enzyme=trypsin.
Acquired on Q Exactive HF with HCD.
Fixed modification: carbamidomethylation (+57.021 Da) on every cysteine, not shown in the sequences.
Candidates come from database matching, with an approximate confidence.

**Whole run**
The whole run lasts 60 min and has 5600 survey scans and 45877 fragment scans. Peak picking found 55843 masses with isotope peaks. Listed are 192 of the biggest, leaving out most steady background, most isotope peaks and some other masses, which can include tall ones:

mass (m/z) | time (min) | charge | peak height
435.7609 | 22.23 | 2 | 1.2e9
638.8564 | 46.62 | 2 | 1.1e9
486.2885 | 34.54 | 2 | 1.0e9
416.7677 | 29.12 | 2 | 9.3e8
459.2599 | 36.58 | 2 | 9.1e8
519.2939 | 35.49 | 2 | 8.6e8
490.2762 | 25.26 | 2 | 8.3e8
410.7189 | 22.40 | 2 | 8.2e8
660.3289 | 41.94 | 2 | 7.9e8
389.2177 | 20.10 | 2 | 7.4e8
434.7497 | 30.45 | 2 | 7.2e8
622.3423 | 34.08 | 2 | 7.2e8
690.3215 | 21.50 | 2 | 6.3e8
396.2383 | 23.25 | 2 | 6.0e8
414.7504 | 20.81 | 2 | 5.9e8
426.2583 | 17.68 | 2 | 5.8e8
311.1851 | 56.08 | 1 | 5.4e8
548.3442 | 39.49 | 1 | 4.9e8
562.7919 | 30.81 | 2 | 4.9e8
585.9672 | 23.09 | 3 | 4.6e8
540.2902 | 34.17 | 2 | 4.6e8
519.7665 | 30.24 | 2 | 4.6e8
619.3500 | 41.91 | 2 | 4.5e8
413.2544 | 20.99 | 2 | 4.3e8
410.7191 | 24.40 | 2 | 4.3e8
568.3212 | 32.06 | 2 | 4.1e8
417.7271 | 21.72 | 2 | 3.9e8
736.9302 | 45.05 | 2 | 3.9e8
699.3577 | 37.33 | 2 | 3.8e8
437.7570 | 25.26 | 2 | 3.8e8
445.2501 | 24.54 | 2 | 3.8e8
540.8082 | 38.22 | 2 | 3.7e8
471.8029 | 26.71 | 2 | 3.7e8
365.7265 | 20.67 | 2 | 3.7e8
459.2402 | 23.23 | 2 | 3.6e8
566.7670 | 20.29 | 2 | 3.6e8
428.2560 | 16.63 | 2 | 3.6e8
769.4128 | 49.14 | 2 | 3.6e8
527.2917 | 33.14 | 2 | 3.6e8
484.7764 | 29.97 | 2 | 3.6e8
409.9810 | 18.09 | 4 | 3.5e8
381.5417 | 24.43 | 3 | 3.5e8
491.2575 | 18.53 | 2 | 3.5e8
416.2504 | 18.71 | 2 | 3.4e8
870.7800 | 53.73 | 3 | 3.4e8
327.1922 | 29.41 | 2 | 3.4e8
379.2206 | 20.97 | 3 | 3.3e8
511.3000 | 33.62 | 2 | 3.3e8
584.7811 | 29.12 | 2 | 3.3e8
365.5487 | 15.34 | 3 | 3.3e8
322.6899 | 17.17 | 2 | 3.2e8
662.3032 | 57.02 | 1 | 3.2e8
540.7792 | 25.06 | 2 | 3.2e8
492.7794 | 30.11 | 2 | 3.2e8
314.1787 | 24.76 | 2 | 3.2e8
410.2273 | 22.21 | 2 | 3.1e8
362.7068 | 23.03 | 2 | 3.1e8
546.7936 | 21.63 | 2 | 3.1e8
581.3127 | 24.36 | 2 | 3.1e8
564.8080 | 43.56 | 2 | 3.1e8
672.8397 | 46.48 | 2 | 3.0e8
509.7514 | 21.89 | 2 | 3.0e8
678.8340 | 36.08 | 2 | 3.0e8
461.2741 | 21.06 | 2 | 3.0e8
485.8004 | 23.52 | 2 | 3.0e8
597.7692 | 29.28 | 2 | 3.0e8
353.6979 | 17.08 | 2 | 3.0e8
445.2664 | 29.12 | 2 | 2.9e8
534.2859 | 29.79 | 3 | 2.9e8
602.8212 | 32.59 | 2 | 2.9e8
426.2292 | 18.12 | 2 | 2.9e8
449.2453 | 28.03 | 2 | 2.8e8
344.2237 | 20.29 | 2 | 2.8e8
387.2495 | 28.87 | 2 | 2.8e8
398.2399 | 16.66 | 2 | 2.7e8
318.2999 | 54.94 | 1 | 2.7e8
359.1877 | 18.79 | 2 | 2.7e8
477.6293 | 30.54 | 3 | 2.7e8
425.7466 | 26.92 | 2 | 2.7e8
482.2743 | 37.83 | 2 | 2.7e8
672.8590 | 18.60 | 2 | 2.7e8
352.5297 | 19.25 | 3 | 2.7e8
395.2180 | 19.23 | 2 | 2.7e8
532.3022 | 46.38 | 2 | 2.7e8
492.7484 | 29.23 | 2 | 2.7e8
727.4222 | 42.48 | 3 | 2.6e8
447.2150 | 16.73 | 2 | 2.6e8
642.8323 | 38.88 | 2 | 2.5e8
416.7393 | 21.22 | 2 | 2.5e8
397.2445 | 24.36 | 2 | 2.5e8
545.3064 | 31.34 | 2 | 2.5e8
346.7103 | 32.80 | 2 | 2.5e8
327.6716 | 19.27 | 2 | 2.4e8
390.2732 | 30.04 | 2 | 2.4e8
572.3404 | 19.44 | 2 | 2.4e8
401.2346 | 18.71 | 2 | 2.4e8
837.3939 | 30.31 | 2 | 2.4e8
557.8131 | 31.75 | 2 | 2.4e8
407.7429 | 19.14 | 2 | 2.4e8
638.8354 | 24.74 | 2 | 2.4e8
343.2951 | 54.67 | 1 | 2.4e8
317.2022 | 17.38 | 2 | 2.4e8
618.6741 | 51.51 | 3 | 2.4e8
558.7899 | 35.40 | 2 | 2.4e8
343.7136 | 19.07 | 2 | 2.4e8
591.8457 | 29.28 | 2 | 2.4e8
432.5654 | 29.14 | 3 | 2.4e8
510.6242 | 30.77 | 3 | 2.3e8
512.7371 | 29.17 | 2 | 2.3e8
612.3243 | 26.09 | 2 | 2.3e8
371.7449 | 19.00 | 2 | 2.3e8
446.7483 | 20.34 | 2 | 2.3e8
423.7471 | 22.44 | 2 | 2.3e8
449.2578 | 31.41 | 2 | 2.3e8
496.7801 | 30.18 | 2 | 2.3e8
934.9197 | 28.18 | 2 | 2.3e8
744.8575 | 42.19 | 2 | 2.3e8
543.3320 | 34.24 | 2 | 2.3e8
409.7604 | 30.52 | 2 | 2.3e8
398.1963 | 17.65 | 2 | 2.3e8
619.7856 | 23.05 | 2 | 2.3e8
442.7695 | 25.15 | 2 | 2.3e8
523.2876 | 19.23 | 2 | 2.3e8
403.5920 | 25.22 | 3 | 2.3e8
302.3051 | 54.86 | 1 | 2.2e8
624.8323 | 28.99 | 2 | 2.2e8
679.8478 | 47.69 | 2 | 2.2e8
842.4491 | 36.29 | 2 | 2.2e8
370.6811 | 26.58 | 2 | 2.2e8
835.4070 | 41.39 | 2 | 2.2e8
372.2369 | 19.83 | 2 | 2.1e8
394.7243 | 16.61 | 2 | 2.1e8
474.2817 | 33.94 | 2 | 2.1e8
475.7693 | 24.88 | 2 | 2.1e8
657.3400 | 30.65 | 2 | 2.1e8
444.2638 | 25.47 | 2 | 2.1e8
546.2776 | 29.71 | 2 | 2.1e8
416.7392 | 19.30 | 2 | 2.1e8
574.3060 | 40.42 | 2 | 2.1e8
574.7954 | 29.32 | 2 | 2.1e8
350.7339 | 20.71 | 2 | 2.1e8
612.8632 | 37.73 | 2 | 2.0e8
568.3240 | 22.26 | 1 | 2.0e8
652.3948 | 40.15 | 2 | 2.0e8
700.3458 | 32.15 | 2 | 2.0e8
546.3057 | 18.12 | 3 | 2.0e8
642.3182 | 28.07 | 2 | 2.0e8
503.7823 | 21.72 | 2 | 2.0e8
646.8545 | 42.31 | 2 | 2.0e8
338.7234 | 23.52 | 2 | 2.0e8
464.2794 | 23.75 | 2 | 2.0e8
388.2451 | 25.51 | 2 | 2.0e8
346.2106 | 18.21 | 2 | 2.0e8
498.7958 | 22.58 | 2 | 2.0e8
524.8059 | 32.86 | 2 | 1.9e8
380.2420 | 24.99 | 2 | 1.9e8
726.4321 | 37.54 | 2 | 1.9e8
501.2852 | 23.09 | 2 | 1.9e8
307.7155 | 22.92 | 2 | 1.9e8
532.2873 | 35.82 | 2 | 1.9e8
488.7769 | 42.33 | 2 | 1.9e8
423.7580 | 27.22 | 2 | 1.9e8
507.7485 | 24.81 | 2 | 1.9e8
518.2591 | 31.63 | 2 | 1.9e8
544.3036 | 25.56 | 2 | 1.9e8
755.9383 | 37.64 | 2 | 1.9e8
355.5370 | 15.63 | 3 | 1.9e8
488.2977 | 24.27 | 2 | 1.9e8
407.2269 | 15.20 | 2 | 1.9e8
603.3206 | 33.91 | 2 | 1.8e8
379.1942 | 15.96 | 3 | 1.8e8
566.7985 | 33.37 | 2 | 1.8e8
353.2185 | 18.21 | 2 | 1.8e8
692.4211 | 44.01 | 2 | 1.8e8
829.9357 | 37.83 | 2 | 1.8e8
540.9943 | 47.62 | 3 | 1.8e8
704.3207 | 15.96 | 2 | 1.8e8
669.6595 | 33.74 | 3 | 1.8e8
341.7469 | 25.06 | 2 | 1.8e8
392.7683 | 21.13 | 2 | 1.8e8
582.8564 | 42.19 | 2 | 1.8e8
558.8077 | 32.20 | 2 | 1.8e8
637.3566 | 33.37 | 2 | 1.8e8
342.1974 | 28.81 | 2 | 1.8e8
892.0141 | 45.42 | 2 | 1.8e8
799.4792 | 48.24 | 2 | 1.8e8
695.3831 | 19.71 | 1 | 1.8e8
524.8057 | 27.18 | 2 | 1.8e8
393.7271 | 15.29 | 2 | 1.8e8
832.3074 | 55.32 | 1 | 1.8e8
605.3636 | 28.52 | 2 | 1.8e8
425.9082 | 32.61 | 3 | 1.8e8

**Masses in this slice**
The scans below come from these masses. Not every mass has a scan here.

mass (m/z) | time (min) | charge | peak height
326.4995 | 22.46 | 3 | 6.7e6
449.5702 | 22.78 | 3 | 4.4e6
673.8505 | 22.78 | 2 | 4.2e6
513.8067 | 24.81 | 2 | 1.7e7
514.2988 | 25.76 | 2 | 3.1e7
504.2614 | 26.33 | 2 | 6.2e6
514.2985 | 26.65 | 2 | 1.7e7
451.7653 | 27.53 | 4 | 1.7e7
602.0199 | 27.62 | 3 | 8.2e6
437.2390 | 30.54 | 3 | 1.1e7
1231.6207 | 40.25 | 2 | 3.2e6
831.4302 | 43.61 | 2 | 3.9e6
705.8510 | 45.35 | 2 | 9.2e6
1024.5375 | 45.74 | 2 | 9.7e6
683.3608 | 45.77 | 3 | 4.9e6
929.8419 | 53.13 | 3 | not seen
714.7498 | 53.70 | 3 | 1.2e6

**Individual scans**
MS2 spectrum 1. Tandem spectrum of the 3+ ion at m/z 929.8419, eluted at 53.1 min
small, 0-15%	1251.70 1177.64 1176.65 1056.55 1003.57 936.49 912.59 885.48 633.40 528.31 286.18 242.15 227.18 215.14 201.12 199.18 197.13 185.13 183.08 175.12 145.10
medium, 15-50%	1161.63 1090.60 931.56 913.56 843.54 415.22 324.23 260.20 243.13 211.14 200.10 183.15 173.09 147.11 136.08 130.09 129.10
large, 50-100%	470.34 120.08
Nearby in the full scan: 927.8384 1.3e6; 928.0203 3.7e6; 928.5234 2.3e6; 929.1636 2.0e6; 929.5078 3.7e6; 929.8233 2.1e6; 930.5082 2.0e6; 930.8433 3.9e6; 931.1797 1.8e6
Ion assignments: y1-H2O (129.10), y1-NH3 (130.09), immonium Y (136.08), a2 (145.10), y1 (147.11), b2 (173.09), PL-CO internal (183.15), AL internal (185.13), LI-CO internal (199.18), AQ internal (200.10), SL internal (201.12), PL internal (211.14), LE-CO internal (215.14), LI internal (227.18), IQ internal (242.15), LE internal (243.13), y2 (260.20), b3 (286.18), PLL internal (324.23), b4 (415.22), y4 (470.34), b5 (528.31), y5 (633.40), y7 (843.54), y8 (1003.57), y9 (1090.60), y10 (1161.63), y21-NH3++ (1177.64)
Sequence: TALEIQDIVSLIEAQASCPLYPLLK via the M+2 peak
Estimated confidence: almost certain

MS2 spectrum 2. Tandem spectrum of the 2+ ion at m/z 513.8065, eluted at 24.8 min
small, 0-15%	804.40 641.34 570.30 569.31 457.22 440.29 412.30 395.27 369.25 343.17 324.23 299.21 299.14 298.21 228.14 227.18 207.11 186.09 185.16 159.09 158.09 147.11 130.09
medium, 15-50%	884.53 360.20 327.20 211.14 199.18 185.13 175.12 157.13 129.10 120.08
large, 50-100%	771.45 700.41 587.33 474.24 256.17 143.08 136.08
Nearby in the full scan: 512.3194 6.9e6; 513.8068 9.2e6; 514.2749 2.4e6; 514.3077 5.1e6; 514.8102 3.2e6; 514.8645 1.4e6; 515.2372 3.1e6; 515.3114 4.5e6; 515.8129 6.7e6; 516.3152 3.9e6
Ion assignments: b2 (143.08), AL-CO internal (157.13), y1-NH3 (158.09), y1 (175.12), AL internal (185.13), GQ internal (186.09), LI-CO internal (199.18), LI internal (227.18), IN internal (228.14), b3 (256.17), LAL internal (298.21), a4 (299.21), b4 (327.20), y3-NH3 (343.17), y3 (360.20), ALAL internal (369.25), a5 (412.30), b5 (440.29), y4-NH3 (457.22), y4 (474.24), y5-NH3 (570.30), y5 (587.33), y6 (700.41), y7 (771.45), y8 (884.53)
Sequence: AALALINGQR
Estimated confidence: almost certain

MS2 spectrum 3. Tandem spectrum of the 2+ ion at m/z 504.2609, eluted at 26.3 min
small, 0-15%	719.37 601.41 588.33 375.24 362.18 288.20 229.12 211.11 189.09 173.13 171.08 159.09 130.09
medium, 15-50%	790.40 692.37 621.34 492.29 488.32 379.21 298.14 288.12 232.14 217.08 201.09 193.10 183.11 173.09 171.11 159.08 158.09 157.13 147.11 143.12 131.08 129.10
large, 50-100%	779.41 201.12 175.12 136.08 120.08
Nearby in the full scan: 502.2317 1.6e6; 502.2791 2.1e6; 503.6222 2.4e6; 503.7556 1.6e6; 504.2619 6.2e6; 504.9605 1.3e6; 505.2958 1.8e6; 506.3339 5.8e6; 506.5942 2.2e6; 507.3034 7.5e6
Ion assignments: immonium F (120.08), SA-CO internal (131.08), y1-NH3 (158.09), SA internal (159.08), AE-CO internal (173.09), y1 (175.12), AE internal (201.09), a2 (201.12), b2-H2O (211.11), b2 (229.12), y2 (232.14), SAE internal (288.12), b3-H2O (298.14), y3-NH3 (362.18), y3 (379.21), y4 (492.29), y5 (621.34), y6 (692.37), y7 (779.41)
Sequence: EVSAEIFGR
Estimated confidence: almost certain

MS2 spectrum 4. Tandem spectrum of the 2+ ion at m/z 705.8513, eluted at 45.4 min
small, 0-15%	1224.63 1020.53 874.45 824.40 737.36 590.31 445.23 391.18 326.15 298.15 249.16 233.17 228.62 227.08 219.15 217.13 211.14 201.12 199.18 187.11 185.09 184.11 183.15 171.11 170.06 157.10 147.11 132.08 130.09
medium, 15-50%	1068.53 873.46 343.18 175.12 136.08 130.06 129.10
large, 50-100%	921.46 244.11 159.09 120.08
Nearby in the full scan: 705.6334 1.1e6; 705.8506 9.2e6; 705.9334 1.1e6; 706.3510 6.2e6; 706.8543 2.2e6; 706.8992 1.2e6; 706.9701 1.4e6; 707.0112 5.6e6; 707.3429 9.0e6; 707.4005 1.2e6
Ion assignments: immonium F (120.08), GV-CO internal (129.10), GV internal (157.10), immonium W (159.09), y1 (175.12), PS internal (185.09), b2 (244.11), b3 (343.18), y5 (590.31), y7 (824.40), y8 (921.46), y9 (1068.53), y11 (1224.63)
Sequence: WGVFPSFSAAWR
Estimated confidence: almost certain

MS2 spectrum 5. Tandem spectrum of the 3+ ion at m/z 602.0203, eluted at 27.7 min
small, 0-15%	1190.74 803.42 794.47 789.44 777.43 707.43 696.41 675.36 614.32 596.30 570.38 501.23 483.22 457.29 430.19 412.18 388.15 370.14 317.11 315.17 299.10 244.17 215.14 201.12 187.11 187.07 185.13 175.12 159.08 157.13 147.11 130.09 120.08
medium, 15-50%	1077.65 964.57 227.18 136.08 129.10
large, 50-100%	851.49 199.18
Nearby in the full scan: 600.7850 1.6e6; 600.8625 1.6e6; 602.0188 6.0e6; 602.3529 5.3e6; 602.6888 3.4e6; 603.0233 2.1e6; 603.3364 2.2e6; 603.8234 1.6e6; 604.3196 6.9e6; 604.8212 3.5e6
Ion assignments: y1-H2O (129.10), y1-NH3 (130.09), y1 (147.11), LA-CO internal (157.13), AD-CO internal (159.08), LA internal (185.13), AD internal (187.07), a2 (199.18), SI internal (201.12), b2 (227.18), y2 (244.17), GGSI internal (315.17), DGGS internal (317.11), y4 (457.29), y5 (570.38), b7-H2O (596.30), b7 (614.32), y14++ (696.41), y6 (707.43), y7-NH3 (777.43), y16++ (789.44), y7 (794.47), y8 (851.49), y9 (964.57), y10 (1077.65), y11 (1190.74)
Sequence: ILADGGSIIIGSHLGRPK
Estimated confidence: almost certain

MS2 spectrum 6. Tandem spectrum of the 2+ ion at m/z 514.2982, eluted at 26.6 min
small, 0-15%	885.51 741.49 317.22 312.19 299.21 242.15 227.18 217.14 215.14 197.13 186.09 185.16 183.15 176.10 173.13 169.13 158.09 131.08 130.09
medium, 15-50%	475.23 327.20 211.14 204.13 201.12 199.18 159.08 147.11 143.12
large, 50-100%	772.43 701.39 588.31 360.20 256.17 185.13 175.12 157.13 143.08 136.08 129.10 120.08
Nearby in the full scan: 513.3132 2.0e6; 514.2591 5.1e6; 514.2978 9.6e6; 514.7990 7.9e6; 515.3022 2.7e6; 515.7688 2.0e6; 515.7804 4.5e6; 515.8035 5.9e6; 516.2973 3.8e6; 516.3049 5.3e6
Relative to scan 2, this peptide measures about 0.98 Da heavier. The peaks in common include scan 2's b2, b3, b4, y1 and y3. Shifted by that mass: scan 2's y4 to 475.23, y5 to 588.31, y6 to 701.39, y7 to 772.43, y8 to 885.51.
Ion assignments: b2 (143.08), AL-CO internal (157.13), y1-NH3 (158.09), y1 (175.12), AL internal (185.13), GQ internal (186.09), LI-CO internal (199.18), LI internal (227.18), b3 (256.17), a4 (299.21), b4 (327.20), y3 (360.20), y4 (475.23), y5 (588.31), y6 (701.39), y7 (772.43), y8 (885.51)
Sequence: AALALIN[Deamidated]GQR
Estimated confidence: almost certain

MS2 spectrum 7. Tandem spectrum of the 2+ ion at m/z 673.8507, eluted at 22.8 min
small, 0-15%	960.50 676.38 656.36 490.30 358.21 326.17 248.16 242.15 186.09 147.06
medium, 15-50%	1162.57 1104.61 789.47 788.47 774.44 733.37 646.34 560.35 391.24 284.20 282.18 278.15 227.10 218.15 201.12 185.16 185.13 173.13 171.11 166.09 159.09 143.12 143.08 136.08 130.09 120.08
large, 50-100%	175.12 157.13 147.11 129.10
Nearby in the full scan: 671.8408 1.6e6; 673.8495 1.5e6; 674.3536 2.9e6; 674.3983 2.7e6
Ion assignments: y1-H2O (129.10), y1-NH3 (130.09), y1 (147.11), a2 (157.13), immonium W (159.09), b2 (185.13), y2-NH3 (201.12), y2 (218.15), VAA internal (242.15), y6 (646.34), y7 (774.44), y8 (960.50), y10 (1162.57)
Sequence: ALSDWKEEVAAK
Estimated confidence: almost certain

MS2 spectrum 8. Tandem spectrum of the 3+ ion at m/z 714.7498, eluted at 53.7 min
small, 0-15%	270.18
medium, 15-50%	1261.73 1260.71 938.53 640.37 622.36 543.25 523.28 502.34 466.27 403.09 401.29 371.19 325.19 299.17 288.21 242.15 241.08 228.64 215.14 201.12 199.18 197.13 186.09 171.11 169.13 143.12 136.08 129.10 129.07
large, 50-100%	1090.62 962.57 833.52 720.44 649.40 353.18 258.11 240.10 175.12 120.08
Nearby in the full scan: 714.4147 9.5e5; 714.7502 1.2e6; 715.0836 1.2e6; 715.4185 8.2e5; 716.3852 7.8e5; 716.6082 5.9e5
Ion assignments: immonium F (120.08), LG-CO internal (143.12), LG internal (171.11), y1 (175.12), QG internal (186.09), TL-H2O internal (197.13), TL internal (215.14), b2-H2O (240.10), b2-NH3 (241.08), QL internal (242.15), b2 (258.11), LGV internal (270.18), y2 (288.21), IQG internal (299.17), b3-H2O (353.18), b3 (371.19), y3 (401.29), b4-H2O (466.27), y4 (502.34), b5-H2O (523.28), b6-H2O (622.36), b6 (640.37), y5 (649.40), y6 (720.44), y7 (833.52), b9 (938.53), y8 (962.57), y9 (1090.62)
Sequence: EQLLGVIQGLQELAFTLIR via the M+1 peak
Estimated confidence: almost certain

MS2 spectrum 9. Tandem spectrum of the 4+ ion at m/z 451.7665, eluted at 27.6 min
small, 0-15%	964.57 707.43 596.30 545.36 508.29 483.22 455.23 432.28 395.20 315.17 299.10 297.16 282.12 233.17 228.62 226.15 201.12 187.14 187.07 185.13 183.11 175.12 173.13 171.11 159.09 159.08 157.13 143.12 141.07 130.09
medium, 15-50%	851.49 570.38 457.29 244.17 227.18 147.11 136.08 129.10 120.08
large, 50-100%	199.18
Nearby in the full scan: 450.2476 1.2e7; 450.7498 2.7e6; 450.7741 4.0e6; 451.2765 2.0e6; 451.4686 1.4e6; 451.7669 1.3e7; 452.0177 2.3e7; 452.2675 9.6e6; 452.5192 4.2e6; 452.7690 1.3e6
Same neutral mass as scan 5, at another charge and at about the same time. Shared peaks include scan 5's b2, y1, y2, y4, y5, y6, y8 and y9.
Ion assignments: y1-H2O (129.10), y1-NH3 (130.09), IG-CO internal (143.12), y1 (147.11), LA-CO internal (157.13), AD-CO internal (159.08), IG internal (171.11), SI-CO internal (173.13), SI-H2O internal (183.11), LA internal (185.13), AD internal (187.07), a2 (199.18), SI internal (201.12), y2-H2O (226.15), b2 (227.18), y2 (244.17), GSH internal (282.12), GGSI internal (315.17), IGSH internal (395.20), y4 (457.29), y5 (570.38), b7-H2O (596.30), y6 (707.43), y8 (851.49), y9 (964.57)
Sequence: ILADGGSIIIGSHLGRPK
Estimated confidence: highly likely

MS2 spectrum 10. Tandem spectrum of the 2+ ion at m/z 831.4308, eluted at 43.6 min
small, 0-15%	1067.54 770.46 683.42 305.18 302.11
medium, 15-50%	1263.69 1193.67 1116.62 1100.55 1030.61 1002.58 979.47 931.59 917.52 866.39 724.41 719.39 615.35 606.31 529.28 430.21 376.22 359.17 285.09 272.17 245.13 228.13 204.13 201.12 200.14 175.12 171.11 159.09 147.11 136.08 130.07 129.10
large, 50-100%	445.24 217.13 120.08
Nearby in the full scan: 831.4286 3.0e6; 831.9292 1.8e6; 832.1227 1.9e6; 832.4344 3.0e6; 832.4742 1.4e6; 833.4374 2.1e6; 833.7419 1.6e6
Ion assignments: immonium F (120.08), y1-H2O (129.10), y1 (147.11), immonium W (159.09), y2 (204.13), b2 (302.11), y3 (305.18), PFN internal (359.17), y4 (376.22), PFNA internal (430.21), PFNAV internal (529.28), y6 (606.31), y7 (719.39), y10 (1002.58), y11 (1116.62), y12 (1263.69)
Sequence: WDPFNAVIITEATGK
Estimated confidence: almost certain

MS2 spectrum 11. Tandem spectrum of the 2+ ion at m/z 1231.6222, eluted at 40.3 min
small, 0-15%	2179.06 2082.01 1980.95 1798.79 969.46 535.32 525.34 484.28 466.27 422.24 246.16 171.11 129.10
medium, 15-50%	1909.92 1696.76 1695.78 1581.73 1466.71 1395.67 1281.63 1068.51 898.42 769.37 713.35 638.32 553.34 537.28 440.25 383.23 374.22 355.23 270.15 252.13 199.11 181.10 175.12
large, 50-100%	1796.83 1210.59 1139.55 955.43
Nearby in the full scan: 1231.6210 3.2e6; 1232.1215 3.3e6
Ion assignments: b2 (171.11), y1 (175.12), PT-H2O internal (181.10), PT internal (199.11), y2 (246.16), PTA-H2O internal (252.13), PTA internal (270.15), y4 (374.22), IPTA internal (383.23), PTALT internal (484.28), a6 (525.34), b6-H2O (535.32), y5 (537.28), b6 (553.34), y6 (638.32), y7 (769.37), y8 (898.42), y9 (955.43), y10 (1068.51), y11 (1139.55), y12 (1210.59), y13 (1281.63), y14 (1395.67), y15 (1466.71), y16 (1581.73), y17 (1695.78), y18 (1796.83), y19 (1909.92), y20 (1980.95), y21 (2082.01), y22 (2179.06)
Sequence: LGIPTALTNDANAAAIGEMTYGAAR
Estimated confidence: almost certain

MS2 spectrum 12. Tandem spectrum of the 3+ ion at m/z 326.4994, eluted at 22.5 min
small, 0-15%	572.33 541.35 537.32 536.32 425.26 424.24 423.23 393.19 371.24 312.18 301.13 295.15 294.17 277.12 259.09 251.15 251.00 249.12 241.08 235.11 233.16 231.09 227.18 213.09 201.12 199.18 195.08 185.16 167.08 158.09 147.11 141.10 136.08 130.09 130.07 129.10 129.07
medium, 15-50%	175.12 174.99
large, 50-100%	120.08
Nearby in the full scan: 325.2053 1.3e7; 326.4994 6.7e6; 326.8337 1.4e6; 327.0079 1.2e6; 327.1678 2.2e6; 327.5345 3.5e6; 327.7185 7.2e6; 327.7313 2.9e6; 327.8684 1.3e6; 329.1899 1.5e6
Ion assignments: immonium F (120.08), y1-NH3 (158.09), y1 (175.12), EE-H2O internal (241.08), a2 (249.12), LH internal (251.15), EE internal (259.09), b2 (277.12), y2-NH3 (295.15), y2 (312.18), b6-H2O++ (393.19), y3 (425.26), y4 (572.33)
Sequence: FEEFLHR
Estimated confidence: almost certain

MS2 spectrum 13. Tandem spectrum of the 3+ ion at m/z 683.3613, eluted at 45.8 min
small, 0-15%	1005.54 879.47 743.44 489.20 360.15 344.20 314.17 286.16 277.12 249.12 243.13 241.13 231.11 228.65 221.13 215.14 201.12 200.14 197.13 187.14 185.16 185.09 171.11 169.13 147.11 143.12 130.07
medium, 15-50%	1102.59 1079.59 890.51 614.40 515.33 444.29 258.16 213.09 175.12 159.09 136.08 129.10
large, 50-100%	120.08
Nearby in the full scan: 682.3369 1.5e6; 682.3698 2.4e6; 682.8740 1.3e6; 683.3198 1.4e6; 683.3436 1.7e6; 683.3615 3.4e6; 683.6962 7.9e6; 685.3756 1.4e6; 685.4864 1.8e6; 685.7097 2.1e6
Ion assignments: immonium F (120.08), VA-CO internal (143.12), VA internal (171.11), y1 (175.12), PD-CO internal (185.09), TL-CO internal (187.14), TL-H2O internal (197.13), PD internal (213.09), TL internal (215.14), a2 (221.13), b2-H2O (231.11), LE internal (243.13), b2 (249.12), FE internal (277.12), b3-H2O (344.20), PDF internal (360.15), y4 (444.29), PDFE internal (489.20), y5 (515.33), y6 (614.40), y7 (743.44), y8 (890.51), y9 (1005.54), y10 (1102.59)
Sequence: FTLEALEAAPDFEVAGIVR
Estimated confidence: almost certain

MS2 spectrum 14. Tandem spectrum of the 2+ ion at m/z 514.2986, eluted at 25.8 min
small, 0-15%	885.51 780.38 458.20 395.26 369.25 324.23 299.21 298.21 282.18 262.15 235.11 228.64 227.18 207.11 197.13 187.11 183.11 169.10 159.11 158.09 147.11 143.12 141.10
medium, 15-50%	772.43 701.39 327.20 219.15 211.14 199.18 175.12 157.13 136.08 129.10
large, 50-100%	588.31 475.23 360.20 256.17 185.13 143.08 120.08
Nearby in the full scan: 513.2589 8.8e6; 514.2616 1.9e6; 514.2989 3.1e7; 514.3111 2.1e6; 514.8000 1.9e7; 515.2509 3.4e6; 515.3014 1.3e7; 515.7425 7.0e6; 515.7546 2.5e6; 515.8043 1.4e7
Same precursor as scan 6. The peaks in common include that scan's b4, y1, y3, y4, y5, y6, y7 and y8.
Ion assignments: b2 (143.08), AL-CO internal (157.13), y1-NH3 (158.09), y1 (175.12), AL internal (185.13), LI-CO internal (199.18), LI internal (227.18), b3 (256.17), LAL internal (298.21), a4 (299.21), b4 (327.20), y3 (360.20), ALAL internal (369.25), y4-NH3 (458.20), y4 (475.23), y5 (588.31), y6 (701.39), y7 (772.43), y8 (885.51)
Sequence: AALALIN[Deamidated]GQR
Estimated confidence: almost certain

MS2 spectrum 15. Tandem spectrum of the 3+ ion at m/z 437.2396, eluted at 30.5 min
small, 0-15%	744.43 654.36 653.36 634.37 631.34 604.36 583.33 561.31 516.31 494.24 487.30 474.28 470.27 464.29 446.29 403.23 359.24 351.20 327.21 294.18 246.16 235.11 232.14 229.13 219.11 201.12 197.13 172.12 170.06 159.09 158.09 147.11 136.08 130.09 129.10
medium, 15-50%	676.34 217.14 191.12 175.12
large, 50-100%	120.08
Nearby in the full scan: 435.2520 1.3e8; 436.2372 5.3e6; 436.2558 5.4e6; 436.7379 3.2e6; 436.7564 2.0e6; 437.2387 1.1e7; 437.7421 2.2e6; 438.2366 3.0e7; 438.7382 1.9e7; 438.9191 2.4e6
Ion assignments: immonium F (120.08), y1-NH3 (158.09), y1 (175.12), y2-NH3 (229.13), FS internal (235.11), y2 (246.16), b3 (327.21), y3 (359.24), a4 (446.29), y4-NH3 (470.27), b4 (474.28), y4 (487.30), b5 (561.31), y5 (634.37), b6 (676.34)
Sequence: RLGFSDFQIAR
Estimated confidence: almost certain

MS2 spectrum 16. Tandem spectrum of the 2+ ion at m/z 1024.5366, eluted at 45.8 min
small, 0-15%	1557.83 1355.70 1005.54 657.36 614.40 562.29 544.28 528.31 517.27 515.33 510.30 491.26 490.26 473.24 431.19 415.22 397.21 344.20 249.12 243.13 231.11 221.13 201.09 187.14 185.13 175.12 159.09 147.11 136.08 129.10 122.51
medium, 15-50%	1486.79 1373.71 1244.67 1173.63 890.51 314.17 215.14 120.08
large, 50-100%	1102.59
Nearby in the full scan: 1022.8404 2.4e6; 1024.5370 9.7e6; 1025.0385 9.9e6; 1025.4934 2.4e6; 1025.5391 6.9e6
Same neutral mass as scan 13, at another charge and at about the same time. Shared peaks include that scan's b2, y1, y5, y6, y8, y9 and y10.
Ion assignments: immonium F (120.08), y1 (175.12), AL internal (185.13), TL-CO internal (187.14), EA internal (201.09), TL internal (215.14), a2 (221.13), b2-H2O (231.11), LE internal (243.13), b2 (249.12), LEA internal (314.17), b3-H2O (344.20), TLEA internal (415.22), APDF internal (431.19), b4-H2O (473.24), y5 (515.33), b5-H2O (544.28), b5 (562.29), y6 (614.40), b6-H2O (657.36), y8 (890.51), y9 (1005.54), y10 (1102.59), y11 (1173.63), y12 (1244.67), y13-H2O (1355.70), y13 (1373.71), y14 (1486.79), y15 (1557.83)
Sequence: FTLEALEAAPDFEVAGIVR
Estimated confidence: almost certain

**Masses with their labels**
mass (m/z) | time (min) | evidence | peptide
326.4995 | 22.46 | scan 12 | FEEFLHR
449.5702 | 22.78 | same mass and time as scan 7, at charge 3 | ALSDWKEEVAAK
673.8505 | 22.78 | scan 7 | ALSDWKEEVAAK
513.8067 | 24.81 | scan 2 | AALALINGQR
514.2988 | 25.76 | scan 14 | AALALIN[Deamidated]GQR
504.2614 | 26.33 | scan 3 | EVSAEIFGR
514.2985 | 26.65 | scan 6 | AALALIN[Deamidated]GQR
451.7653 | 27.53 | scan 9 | ILADGGSIIIGSHLGRPK
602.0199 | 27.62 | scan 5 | ILADGGSIIIGSHLGRPK
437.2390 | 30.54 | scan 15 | RLGFSDFQIAR
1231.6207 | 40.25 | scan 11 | LGIPTALTNDANAAAIGEMTYGAAR
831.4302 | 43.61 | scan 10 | WDPFNAVIITEATGK
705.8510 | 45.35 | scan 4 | WGVFPSFSAAWR
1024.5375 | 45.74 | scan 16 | FTLEALEAAPDFEVAGIVR
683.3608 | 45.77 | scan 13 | FTLEALEAAPDFEVAGIVR
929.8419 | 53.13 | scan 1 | TALEIQDIVSLIEAQASCPLYPLLK via the M+2 peak
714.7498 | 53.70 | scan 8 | EQLLGVIQGLQELAFTLIR via the M+1 peak